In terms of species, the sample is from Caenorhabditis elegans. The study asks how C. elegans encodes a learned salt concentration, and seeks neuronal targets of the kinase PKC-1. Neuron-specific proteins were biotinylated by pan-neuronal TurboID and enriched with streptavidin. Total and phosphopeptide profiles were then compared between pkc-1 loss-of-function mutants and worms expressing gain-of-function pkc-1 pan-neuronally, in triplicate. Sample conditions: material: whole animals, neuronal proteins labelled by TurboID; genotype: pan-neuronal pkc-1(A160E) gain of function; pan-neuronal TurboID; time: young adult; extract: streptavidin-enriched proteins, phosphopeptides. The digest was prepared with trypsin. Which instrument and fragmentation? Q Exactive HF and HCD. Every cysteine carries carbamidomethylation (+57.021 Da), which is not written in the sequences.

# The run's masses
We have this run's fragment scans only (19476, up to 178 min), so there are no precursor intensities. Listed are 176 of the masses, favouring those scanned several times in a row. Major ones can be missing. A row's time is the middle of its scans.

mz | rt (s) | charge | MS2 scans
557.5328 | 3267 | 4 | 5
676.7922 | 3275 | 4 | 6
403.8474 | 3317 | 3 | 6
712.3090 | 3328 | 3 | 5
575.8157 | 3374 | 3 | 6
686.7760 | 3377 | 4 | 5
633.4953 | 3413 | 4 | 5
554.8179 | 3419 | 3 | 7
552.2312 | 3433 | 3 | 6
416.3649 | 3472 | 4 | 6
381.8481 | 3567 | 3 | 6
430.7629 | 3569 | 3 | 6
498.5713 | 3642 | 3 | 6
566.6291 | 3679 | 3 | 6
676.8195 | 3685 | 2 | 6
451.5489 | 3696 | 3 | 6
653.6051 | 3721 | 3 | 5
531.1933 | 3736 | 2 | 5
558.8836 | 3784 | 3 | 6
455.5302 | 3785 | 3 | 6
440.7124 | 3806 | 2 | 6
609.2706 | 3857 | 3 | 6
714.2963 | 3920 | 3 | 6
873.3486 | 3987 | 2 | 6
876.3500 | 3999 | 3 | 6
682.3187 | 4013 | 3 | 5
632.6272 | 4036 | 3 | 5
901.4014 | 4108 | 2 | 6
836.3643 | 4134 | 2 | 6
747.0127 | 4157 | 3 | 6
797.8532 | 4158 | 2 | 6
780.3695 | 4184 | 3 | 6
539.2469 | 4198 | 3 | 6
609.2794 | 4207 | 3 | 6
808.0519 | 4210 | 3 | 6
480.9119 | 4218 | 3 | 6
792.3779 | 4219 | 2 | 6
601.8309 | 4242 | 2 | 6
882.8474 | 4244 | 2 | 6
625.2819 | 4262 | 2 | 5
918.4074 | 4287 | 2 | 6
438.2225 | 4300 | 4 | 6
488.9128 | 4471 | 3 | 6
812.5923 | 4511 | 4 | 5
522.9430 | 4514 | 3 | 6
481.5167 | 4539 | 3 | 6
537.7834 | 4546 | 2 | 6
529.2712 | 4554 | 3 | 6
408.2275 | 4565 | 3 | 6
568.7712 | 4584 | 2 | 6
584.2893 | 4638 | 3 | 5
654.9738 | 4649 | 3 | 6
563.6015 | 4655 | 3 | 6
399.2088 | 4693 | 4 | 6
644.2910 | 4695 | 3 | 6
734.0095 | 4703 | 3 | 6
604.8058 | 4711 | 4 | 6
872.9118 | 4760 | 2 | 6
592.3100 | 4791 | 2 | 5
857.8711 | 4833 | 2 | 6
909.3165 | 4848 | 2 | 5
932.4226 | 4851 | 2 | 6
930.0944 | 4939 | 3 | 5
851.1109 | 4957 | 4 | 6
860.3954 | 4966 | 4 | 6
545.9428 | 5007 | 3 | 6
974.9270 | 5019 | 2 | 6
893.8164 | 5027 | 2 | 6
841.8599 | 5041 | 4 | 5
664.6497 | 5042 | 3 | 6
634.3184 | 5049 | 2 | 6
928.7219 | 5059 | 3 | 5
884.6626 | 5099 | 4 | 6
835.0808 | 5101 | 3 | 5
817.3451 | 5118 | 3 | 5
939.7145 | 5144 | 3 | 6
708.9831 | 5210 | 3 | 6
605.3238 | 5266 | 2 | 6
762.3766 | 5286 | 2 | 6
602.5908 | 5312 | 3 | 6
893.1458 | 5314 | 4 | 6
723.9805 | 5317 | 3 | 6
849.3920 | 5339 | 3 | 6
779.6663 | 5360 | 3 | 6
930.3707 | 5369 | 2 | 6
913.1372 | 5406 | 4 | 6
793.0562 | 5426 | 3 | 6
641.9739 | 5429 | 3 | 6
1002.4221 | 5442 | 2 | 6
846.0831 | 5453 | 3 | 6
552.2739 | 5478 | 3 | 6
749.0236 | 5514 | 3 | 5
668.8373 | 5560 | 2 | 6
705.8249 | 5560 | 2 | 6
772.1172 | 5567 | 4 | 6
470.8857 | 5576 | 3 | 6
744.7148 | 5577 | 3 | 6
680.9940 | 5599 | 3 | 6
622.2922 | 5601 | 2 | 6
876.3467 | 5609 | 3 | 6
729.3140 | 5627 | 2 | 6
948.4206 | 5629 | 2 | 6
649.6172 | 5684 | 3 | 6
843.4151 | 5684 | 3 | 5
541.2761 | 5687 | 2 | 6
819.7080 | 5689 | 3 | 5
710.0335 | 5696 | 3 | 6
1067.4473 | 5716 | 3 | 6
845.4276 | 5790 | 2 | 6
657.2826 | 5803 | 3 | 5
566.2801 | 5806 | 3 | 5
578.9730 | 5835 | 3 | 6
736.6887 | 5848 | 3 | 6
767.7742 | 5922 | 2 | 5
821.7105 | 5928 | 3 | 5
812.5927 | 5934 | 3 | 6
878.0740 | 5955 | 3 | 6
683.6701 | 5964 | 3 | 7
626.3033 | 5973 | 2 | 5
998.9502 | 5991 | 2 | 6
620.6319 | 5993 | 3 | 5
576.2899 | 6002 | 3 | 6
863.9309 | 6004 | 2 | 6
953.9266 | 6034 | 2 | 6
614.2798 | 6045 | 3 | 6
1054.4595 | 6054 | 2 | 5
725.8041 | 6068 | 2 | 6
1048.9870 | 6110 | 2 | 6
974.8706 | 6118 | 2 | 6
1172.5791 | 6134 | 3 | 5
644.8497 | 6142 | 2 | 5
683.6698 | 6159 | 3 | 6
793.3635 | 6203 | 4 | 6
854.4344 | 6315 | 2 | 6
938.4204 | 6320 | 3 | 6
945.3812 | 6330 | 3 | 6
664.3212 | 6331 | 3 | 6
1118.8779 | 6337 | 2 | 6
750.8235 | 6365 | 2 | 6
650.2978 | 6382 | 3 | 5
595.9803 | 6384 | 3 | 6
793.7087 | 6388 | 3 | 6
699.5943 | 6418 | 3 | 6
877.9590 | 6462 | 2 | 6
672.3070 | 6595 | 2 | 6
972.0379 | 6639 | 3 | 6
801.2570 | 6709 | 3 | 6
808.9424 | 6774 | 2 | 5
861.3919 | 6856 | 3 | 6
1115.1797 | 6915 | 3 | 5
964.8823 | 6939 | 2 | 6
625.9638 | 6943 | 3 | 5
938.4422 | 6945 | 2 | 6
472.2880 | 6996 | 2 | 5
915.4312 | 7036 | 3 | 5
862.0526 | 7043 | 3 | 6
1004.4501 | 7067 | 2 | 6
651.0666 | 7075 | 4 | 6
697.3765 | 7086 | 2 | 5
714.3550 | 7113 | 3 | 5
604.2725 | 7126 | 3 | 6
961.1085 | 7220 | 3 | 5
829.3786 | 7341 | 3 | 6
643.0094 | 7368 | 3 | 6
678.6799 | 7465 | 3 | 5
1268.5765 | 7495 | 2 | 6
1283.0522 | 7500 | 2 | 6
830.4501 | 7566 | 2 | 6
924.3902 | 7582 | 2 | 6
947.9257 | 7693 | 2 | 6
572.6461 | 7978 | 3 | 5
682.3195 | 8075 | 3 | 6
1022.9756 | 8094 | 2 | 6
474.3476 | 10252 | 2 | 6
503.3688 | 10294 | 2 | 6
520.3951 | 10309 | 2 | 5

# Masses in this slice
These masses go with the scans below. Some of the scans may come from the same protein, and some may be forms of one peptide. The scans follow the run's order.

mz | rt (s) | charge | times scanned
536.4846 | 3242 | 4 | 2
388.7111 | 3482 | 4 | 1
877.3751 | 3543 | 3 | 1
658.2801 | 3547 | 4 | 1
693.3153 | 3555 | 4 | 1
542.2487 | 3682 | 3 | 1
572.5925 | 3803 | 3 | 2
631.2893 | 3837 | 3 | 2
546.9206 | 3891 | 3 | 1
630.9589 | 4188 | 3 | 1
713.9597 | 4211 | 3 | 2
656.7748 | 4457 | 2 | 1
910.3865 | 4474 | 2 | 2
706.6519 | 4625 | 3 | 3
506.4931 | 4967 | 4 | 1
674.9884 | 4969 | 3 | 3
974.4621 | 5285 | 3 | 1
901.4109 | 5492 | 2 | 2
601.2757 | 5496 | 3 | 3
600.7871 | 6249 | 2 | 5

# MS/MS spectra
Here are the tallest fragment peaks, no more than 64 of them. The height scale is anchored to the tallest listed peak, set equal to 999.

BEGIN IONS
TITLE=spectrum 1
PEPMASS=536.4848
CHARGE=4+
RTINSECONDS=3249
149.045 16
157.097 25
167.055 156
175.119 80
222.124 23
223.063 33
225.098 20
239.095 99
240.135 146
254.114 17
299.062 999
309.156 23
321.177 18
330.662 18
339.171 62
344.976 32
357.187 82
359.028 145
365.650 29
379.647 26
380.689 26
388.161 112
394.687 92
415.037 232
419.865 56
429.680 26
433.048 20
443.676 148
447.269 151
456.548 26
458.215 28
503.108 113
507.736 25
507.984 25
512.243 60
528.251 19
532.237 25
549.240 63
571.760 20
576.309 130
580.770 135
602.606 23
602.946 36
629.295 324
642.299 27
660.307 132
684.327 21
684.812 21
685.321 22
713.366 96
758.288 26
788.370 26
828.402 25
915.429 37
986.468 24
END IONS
Explained peaks:
y1	175.119
y4	447.269
y5	576.309
y6	713.366
y6^2	357.187
y7	828.402
y8	915.429
y8^2	458.215
y9	986.468
y11^2	580.770
y12^2	629.295
y12^3	419.865
b2	240.135
b6	758.288
b6^2	379.647
b7^2	443.676
y10-18^2	528.251
y11-18^2	571.760
y13-17^2	684.812
b2-18	222.124
b3-98	309.156
b6-98	660.307
b6-98^2	330.662
b7-98	788.370
b7-98^2	394.687
Assignment: [Gln->pyro-Glu]-QKS[Phospho]VDHQPSSASDHESGKR (confidence 0.99)
From: Zf-C3H1 domain-containing protein (CELE_F53C11.5, Q93763)

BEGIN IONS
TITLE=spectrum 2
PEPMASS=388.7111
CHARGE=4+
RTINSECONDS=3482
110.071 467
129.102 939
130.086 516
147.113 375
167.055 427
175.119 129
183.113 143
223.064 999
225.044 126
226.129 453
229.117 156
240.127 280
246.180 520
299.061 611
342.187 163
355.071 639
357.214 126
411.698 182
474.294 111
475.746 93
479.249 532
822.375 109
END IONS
Explained peaks:
y1	147.113
y2	246.180
y4	474.294
b3	342.187
b4	479.249
b4^2	240.127
b7	822.375
b7^2	411.698
b8^2	475.746
y1-18	129.102
y1-17	130.086
y3-18	357.214
int. LD	229.117
imm. H	110.071
Assignment: RQGHLDDKQVEVK (confidence 0.99)
From: Acyl-coenzyme A oxidase acox-1.2 (acox-1.2, O62137)

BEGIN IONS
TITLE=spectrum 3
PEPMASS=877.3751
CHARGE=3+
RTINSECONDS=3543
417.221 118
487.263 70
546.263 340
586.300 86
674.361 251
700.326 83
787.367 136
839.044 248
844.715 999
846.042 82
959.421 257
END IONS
Explained peaks:
y3	417.221
y4	546.263
y5	674.361
y8^2	487.263
b6	586.300
b7	700.326
b8	787.367
b10	959.421
p-98^3	844.715
Assignment: RSDVGANSGDGTSGGGS[Phospho]DDAIKENQR (confidence 0.35) or RSDVGANSGDGTS[Phospho]GGGSDDAIKENQR (confidence 0.35) or RSDVGANSGDGT[Phospho]SGGGSDDAIKENQR (confidence 0.20)
Localization is not certain.
From: Arf-GAP with ANK repeat and PH domain-containing protein cnt-2 (cnt-2, Q9XX14)

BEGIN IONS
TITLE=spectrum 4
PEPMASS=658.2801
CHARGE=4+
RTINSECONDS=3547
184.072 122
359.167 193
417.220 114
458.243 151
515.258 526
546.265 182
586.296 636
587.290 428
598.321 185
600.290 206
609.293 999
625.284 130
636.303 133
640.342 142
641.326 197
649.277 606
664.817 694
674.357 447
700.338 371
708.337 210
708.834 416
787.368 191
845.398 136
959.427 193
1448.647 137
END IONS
Explained peaks:
y3	417.220
y4	546.265
y5	674.357
b3	359.167
b4	458.243
b5	515.258
b6	586.296
b7	700.338
b8	787.368
b10	959.427
y12-98^2	636.303
y13-98^2	664.817
y14-98^2	708.337
Assignment: RSDVGANSGDGTSGGGS[Phospho]DDAIKENQR (confidence 0.98)
From: Arf-GAP with ANK repeat and PH domain-containing protein cnt-2 (cnt-2, Q9XX14)

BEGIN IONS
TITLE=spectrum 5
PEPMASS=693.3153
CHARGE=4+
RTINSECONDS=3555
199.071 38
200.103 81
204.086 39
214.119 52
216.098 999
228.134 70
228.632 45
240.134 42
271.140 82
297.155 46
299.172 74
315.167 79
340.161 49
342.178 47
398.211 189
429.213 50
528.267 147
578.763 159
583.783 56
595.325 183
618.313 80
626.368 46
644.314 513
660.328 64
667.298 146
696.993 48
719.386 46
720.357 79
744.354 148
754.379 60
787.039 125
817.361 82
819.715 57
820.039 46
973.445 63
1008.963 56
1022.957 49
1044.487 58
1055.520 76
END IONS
Explained peaks:
y7	720.357
y8^2	429.213
y10	1055.520
y10^2	528.267
y12^2	667.298
b2	216.098
b3	315.167
y12-98^2	618.313
y18-98^2	973.445
y19-98^2	1008.963
y20-98^2	1044.487
b2-17	199.071
b3-18	297.155
int. QA	200.103
int. AAA	214.119
int. QV	228.134
int. GAAA	271.140
int. VGAA	299.172
Assignment: SQVGAAAAASSQART[Phospho]PT[Phospho]PTHSESGGRK (confidence 0.55) or SQVGAAAAAS[Phospho]SQARTPT[Phospho]PTHSESGGRK (confidence 0.15) or SQVGAAAAASS[Phospho]QARTPT[Phospho]PTHSESGGRK (confidence 0.15)
Localization is not certain.
From: Arf-GAP with ANK repeat and PH domain-containing protein cnt-2 (cnt-2, Q9XX14)

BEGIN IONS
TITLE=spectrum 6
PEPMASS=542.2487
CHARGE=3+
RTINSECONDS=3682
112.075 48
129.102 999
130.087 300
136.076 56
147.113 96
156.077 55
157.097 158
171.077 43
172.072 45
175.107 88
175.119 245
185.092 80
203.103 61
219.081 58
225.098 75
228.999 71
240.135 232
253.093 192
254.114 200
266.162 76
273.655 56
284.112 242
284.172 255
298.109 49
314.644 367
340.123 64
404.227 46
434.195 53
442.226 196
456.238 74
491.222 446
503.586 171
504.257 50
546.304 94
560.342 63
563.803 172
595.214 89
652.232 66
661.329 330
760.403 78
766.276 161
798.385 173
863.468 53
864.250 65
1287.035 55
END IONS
Explained peaks:
y1	175.119
y4	434.195
y5	491.222
y6^2	314.644
y8	798.385
y9^2	456.238
y11^2	563.803
b2	203.103
b2-18	185.092
a2	175.107
Assignment: TTS[Phospho]ESKLGLHGGSDR (confidence 0.65) or T[Phospho]TSESKLGLHGGSDR (confidence 0.20) or TT[Phospho]SESKLGLHGGSDR (confidence 0.15)
Localization is not certain.
From: Eukaryotic translation initiation factor 2-alpha kinase pek-1 (pek-1, Q19192)

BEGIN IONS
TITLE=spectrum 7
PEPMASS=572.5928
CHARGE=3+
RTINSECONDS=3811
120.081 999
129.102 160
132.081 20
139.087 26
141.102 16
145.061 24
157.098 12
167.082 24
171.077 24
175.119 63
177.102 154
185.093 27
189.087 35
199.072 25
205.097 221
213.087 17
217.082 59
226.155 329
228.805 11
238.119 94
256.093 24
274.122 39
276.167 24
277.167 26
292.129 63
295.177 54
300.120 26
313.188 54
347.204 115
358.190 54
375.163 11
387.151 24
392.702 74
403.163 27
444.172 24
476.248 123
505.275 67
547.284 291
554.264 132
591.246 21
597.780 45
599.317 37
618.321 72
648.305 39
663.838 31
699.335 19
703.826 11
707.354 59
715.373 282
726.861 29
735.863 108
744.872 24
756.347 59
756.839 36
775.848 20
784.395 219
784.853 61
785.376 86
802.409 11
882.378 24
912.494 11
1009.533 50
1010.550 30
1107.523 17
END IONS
Explained peaks:
y1	175.119
y2	276.167
y3	347.204
y4	476.248
y5	547.284
y6	618.321
y7	715.373
y7^2	358.190
y8	882.378
y10	1107.523
y10^2	554.264
y11^2	597.780
y12^2	648.305
y14^2	756.347
y15^2	784.853
b2	205.097
b3	292.129
y8-98	784.395
y8-98^2	392.702
y9-98	912.494
y10-98^2	505.275
y12-98^2	599.317
y13-98^2	663.838
y13-18^2	703.826
y14-98^2	707.354
y15-98^2	735.863
y15-18^2	775.848
b3-18	274.122
b4-18	403.163
b6-18	591.246
a2	177.102
int. GS	145.061
int. SP-28	157.098
int. SP-18	167.082
int. TS-18	171.077
int. SP	185.093
int. TS	189.087
int. SE-18	199.072
int. SE	217.082
int. PK	226.155
int. SPK-18	295.177
int. SPK	313.188
imm. F	120.081
Assignment: FGSETSPKS[Phospho]PAAEATR (confidence 0.99)
From: RanBD1 domain-containing protein (glel-1, Q9XW62)

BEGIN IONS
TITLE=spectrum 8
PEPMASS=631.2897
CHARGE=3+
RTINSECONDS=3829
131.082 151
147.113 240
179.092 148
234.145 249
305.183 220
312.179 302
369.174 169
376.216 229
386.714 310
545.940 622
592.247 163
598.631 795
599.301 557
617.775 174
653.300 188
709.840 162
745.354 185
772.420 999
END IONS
Explained peaks:
y1	147.113
y2	234.145
y3	305.183
y4	376.216
y8	772.420
y8^2	386.714
b7-98^2	369.174
b12-98^2	617.775
b13-98^2	653.300
b14-98^2	709.840
b15-98^2	745.354
a2	131.082
p-98^3	598.631
Assignment: SASHDRT[Phospho]PSTPDAIAASK (confidence 0.40) or S[Phospho]ASHDRTPSTPDAIAASK (confidence 0.15) or SAS[Phospho]HDRTPSTPDAIAASK (confidence 0.15) or SASHDRTPST[Phospho]PDAIAASK (confidence 0.10)
Localization is not certain.
From: Zf-C3H1 domain-containing protein (CELE_F53C11.5, Q93763), if the peptide is right

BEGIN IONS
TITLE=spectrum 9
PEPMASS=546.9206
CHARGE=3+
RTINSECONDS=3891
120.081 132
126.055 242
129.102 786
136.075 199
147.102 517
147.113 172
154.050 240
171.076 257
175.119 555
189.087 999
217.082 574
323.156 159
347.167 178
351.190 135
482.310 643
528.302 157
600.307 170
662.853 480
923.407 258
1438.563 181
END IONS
Explained peaks: no ion series assigned
Assignment: unknown

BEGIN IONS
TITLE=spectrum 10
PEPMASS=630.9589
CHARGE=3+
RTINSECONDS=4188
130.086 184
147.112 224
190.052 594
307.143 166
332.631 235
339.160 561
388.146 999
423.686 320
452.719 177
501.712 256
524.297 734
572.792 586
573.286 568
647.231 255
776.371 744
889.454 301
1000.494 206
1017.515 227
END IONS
Explained peaks:
y1	147.112
y2	307.143
y7	776.371
y8	889.454
y9	1017.515
b5	647.231
b6^2	388.146
b8^2	501.712
y1-17	130.086
y9-17	1000.494
b6-98^2	339.160
b8-98^2	452.719
Assignment: RES[Phospho]GHQVQIGNINACK (confidence 0.90)
From: T-complex protein 1 subunit gamma (cct-3, Q9N4J8)

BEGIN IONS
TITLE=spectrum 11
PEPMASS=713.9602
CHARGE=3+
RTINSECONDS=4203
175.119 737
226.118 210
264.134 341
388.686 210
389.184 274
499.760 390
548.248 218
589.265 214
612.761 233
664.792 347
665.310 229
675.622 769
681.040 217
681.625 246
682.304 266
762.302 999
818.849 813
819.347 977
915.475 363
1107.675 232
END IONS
Explained peaks: no ion series assigned
Assignment: none found

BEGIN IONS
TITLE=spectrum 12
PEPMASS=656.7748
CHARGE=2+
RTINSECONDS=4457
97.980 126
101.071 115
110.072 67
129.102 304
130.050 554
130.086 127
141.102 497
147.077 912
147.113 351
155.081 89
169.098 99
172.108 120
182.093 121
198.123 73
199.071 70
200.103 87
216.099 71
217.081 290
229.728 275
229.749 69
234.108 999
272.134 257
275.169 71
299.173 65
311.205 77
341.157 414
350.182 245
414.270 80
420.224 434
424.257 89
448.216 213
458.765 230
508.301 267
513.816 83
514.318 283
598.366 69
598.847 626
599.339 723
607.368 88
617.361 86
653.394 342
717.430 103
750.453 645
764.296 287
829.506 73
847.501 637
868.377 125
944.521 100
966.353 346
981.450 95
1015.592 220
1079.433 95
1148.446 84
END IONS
Explained peaks:
y1	147.077
y2	234.108
b2	272.134
b6	764.296
b8	966.353
b9	1079.433
y1-17	130.050
y2-18	216.099
y2-17	217.081
b3-98	341.157
b8-98	868.377
imm. Q	101.071
Assignment: RDS[Phospho]PLDSDLSQ (confidence 0.98)
From: Isoform c of Probable 3',5'-cyclic phosphodiesterase pde-3 (pde-3, Q8I0P7-4) (or a close relative)

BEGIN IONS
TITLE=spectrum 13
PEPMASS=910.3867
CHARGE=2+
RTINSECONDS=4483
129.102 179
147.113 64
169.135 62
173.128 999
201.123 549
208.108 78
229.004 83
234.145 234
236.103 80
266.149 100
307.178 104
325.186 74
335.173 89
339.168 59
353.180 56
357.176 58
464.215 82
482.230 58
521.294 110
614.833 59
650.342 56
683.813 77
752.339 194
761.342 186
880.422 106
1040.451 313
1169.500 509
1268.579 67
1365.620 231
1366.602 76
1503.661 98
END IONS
Explained peaks:
y1	147.113
y2	234.145
y5	521.294
y6	650.342
y8	880.422
y9	1040.451
y10	1169.500
y11	1268.579
y12	1365.620
b2	201.123
y1-18	129.102
y14-98^2	761.342
b4-98	357.176
a2	173.128
Assignment: TVSS[Phospho]PVECTEESSLSK (confidence 0.85) or TVS[Phospho]SPVECTEESSLSK (confidence 0.15)
Localization is not certain.
From: Suppressor of presenilin protein 4 (spr-4, O17582)

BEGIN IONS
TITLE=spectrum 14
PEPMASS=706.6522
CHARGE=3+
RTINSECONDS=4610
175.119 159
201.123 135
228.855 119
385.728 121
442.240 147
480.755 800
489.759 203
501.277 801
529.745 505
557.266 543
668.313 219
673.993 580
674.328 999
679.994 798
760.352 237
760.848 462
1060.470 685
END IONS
Explained peaks:
y1	175.119
y4	501.277
y8^2	529.745
b4	442.240
b5	557.266
b9	1060.470
y8-98^2	480.755
b13-98^2	760.352
a2	201.123
p-98^3	673.993
p-98^3 iso1	674.328
Assignment: DIGRDPQYDFRSS[Phospho]PQTR (confidence 0.80) or DIGRDPQYDFRS[Phospho]SPQTR (confidence 0.10)
Localization is not certain.
From: RNA-binding protein 6 (CELE_F53B3.6, Q20711)

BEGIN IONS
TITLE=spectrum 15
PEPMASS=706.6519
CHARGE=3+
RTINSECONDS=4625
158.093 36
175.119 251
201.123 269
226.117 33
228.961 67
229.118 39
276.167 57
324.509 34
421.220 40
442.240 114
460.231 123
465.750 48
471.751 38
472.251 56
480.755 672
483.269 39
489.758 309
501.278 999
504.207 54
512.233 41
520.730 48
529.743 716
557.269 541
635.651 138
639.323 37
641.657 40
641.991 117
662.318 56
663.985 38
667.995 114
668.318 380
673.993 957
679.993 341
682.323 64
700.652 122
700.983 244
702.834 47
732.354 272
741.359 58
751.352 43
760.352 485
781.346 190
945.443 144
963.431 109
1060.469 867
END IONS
Explained peaks:
y1	175.119
y2	276.167
y4	501.278
y8^2	529.743
y12^2	781.346
b2	229.118
b4	442.240
b5	557.269
b8	945.443
b9	1060.469
b11^2	682.323
y1-17	158.093
y4-18	483.269
y8-98^2	480.755
y12-98^2	732.354
b13-98^2	760.352
a2	201.123
p-98^3	673.993
p-18^3	700.652
p-17^3	700.983
int. PQ	226.117
int. DPQY	504.207
Assignment: DIGRDPQYDFRSS[Phospho]PQTR (confidence 0.95)
From: RNA-binding protein 6 (CELE_F53B3.6, Q20711)

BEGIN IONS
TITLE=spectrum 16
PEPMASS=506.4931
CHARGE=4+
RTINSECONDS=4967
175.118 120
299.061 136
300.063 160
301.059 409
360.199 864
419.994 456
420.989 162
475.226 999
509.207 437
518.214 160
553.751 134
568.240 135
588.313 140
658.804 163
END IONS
Explained peaks:
y1	175.118
y3	360.199
y4	475.226
y5	588.313
b9^2	518.214
b9-18^2	509.207
b12-18^2	658.804
Assignment: KES[Phospho]GTHVDTVVTTIDGQR (confidence 0.30) or KESGT[Phospho]HVDTVVTTIDGQR (confidence 0.25) or KESGTHVDTVVT[Phospho]TIDGQR (confidence 0.15) or KESGTHVDT[Phospho]VVTTIDGQR (confidence 0.10)
Localization is not certain.
From: Isoform c of Probable 3',5'-cyclic phosphodiesterase pde-3 (pde-3, Q8I0P7-4) (or a close relative), if the peptide is right

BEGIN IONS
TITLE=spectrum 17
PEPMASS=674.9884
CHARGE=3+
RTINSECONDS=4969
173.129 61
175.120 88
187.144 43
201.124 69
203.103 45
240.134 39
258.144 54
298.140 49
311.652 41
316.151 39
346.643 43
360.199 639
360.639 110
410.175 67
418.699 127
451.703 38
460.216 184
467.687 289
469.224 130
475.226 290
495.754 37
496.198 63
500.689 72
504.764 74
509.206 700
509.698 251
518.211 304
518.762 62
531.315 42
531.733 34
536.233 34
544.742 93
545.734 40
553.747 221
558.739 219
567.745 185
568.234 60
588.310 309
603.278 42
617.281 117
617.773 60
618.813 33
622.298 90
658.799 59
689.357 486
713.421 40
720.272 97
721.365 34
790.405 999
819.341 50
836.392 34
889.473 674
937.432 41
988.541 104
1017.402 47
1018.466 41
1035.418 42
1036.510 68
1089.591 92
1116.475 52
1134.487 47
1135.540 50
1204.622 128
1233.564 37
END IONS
Explained peaks:
y1	175.120
y3	360.199
y4	475.226
y5	588.310
y6	689.357
y7	790.405
y8	889.473
y9	988.541
y10	1089.591
y11	1204.622
b2	258.144
b6	720.272
b6^2	360.639
b7	819.341
b7^2	410.175
b8^2	467.687
b9	1035.418
b9^2	518.211
b10	1134.487
b10^2	567.745
b11^2	617.281
b2-18	240.134
b6-98	622.298
b6-98^2	311.652
b7-98	721.365
b8-98	836.392
b8-98^2	418.699
b9-98	937.432
b9-18	1017.402
b9-98^2	469.224
b9-18^2	509.206
b9-17^2	509.698
b10-98	1036.510
b10-18	1116.475
b10-98^2	518.762
b10-18^2	558.739
b12-98^2	618.813
b12-18^2	658.799
int. TV-28	173.129
int. TV	201.124
int. TT	203.103
int. VDT-18	298.140
int. VDT	316.151
Assignment: KES[Phospho]GTHVDTVVTTIDGQR (confidence 0.60) or KESGT[Phospho]HVDTVVTTIDGQR (confidence 0.40)
Localization is not certain.
From: Isoform c of Probable 3',5'-cyclic phosphodiesterase pde-3 (pde-3, Q8I0P7-4) (or a close relative)

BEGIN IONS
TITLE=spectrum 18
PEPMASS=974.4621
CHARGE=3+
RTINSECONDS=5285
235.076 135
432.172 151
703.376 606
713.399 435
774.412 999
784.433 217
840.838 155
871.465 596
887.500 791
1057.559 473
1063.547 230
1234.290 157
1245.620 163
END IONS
Explained peaks:
y7	713.399
y8	784.433
y9	871.465
y11	1057.559
y23^2	1245.620
b5	432.172
Assignment: DSAGTPST[Phospho]PRDDKNQTLSVSAPDLAAAR (confidence 0.35) or DSAGTPS[Phospho]TPRDDKNQTLSVSAPDLAAAR (confidence 0.15) or DSAGTPSTPRDDKNQT[Phospho]LSVSAPDLAAAR (confidence 0.10)
Localization is not certain.
From: E3 ubiquitin-protein ligase hecd-1 (hecd-1, V6CLA2), if the peptide is right

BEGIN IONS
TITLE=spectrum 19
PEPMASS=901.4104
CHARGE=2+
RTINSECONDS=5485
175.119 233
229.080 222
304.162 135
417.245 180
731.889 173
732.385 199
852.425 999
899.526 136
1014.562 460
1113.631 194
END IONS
Explained peaks:
y1	175.119
y2	304.162
y3	417.245
y7	899.526
y8	1014.562
y9	1113.631
y12^2	731.889
p-98^2	852.425
y12^2 iso1	732.385
Assignment: DGS[Phospho]PDHVDQIQIIER (confidence 0.99)
From: F-BAR domain-containing protein (spv-1, G5EF80)

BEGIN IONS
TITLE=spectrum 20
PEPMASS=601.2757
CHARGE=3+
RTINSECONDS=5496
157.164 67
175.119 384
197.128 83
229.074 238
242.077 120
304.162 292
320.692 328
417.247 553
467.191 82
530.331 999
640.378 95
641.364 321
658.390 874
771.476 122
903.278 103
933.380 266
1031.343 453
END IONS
Same neutral mass as scan 19, at another charge and at about the same time. Recurring here: scan 19's y1, y2 and y3.
Explained peaks:
y1	175.119
y2	304.162
y3	417.247
y4	530.331
y5	658.390
y6	771.476
b9	1031.343
y5-18	640.378
y5-17	641.364
y5-18^2	320.692
b3-98	242.077
b9-98	933.380
b9-98^2	467.191
Assignment: DGS[Phospho]PDHVDQIQIIER (confidence 0.99)
From: F-BAR domain-containing protein (spv-1, G5EF80)

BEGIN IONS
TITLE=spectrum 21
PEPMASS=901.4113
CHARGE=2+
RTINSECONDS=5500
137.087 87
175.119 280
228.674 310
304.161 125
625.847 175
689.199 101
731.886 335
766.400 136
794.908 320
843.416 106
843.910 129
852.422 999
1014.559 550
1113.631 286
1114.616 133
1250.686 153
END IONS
The same precursor as scan 19 and at about the same time. Recurring here: that scan's y1, y2, y8, y9 and y12^2.
Explained peaks:
y1	175.119
y2	304.161
y8	1014.559
y9	1113.631
y10	1250.686
y10^2	625.847
y12^2	731.886
b6	689.199
y13-98^2	766.400
y14-98^2	794.908
p-98^2	852.422
Assignment: DGS[Phospho]PDHVDQIQIIER (confidence 0.99)
From: F-BAR domain-containing protein (spv-1, G5EF80)

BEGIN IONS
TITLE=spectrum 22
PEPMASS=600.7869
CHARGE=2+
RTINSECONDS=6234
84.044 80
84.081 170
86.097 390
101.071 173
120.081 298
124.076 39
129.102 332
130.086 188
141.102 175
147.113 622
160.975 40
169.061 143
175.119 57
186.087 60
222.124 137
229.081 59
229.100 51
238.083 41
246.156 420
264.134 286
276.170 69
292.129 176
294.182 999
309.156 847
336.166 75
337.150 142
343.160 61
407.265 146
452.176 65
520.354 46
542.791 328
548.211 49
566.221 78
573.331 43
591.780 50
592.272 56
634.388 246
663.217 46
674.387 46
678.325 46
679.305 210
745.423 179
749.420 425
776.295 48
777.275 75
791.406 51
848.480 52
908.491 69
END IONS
Explained peaks:
y1	147.113
y2	294.182
y3	407.265
y4	520.354
y5	634.388
y6	749.420
y7	848.480
b2	186.087
y1-18	129.102
y1-17	130.086
y2-18	276.170
b2-17	169.061
b6-18	663.217
b7-18	776.295
b7-17	777.275
a1	101.071
p-18^2	591.780
p-17^2	592.272
int. DNL	343.160
imm. Q-17	84.044
imm. K-17	84.081
imm. L/I	86.097
imm. F	120.081
Assignment: QGS[Phospho]VDNLIFK (confidence 0.99)
From: Isoform c of Probable 3',5'-cyclic phosphodiesterase pde-3 (pde-3, Q8I0P7-4)

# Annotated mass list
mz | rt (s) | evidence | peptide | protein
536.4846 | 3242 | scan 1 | [Gln->pyro-Glu]-QKS[Phospho]VDHQPSSASDHESGKR | Zf-C3H1 domain-containing protein (Q93763)
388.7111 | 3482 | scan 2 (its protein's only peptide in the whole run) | RQGHLDDKQVEVK | acox-1.2 (rests on one peptide)
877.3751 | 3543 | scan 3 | RSDVGANSGDGTSGGGS[Phospho]DDAIKENQR (site uncertain) | cnt-2
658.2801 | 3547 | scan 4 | RSDVGANSGDGTSGGGS[Phospho]DDAIKENQR | cnt-2
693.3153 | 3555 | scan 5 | SQVGAAAAASSQART[Phospho]PT[Phospho]PTHSESGGRK (site uncertain) | cnt-2
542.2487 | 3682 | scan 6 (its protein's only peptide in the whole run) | TTS[Phospho]ESKLGLHGGSDR (site uncertain) | pek-1 (rests on one peptide)
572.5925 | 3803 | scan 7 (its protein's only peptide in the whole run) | FGSETSPKS[Phospho]PAAEATR | glel-1 (rests on one peptide)
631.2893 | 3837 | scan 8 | SASHDRT[Phospho]PSTPDAIAASK (only a guess) | Zf-C3H1 domain-containing protein (Q93763), if the peptide is right
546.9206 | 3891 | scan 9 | unassigned | -
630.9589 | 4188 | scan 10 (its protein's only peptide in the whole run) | RES[Phospho]GHQVQIGNINACK | cct-3 (rests on one peptide)
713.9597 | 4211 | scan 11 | unassigned | -
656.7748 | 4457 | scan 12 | RDS[Phospho]PLDSDLSQ | pde-3 (or a close relative)
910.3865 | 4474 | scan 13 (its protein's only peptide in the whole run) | TVSS[Phospho]PVECTEESSLSK (site uncertain) | spr-4 (rests on one peptide)
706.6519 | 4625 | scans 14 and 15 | DIGRDPQYDFRSS[Phospho]PQTR | RNA-binding protein 6 (Q20711)
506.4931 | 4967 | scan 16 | KES[Phospho]GTHVDTVVTTIDGQR (only a guess) | pde-3 (or a close relative), if the peptide is right
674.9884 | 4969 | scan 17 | KES[Phospho]GTHVDTVVTTIDGQR (site uncertain) | pde-3 (or a close relative)
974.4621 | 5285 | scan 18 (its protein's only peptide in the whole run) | DSAGTPST[Phospho]PRDDKNQTLSVSAPDLAAAR (only a guess) | hecd-1, if the peptide is right (rests on one peptide)
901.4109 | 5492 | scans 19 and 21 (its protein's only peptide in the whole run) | DGS[Phospho]PDHVDQIQIIER | spv-1 (rests on one peptide)
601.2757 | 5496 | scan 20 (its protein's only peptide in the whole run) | DGS[Phospho]PDHVDQIQIIER | spv-1 (rests on one peptide)
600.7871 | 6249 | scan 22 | QGS[Phospho]VDNLIFK | pde-3

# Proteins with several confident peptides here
- Scans 3, 4 and 5: 2 peptides of Arf-GAP with ANK repeat and PH domain-containing protein cnt-2 (cnt-2, Q9XX14). These scans cover residues 400-426 and 708-733 of its 1107 residues.
- Scans 12, 17 and 22: 3 peptides of Isoform c of Probable 3',5'-cyclic phosphodiesterase pde-3 (pde-3, Q8I0P7-4). These scans cover residues 46-55, 160-177 and 564-574 of its 589 residues. 2 of the peptides could also come from a close relative. Scan 16 may belong here too.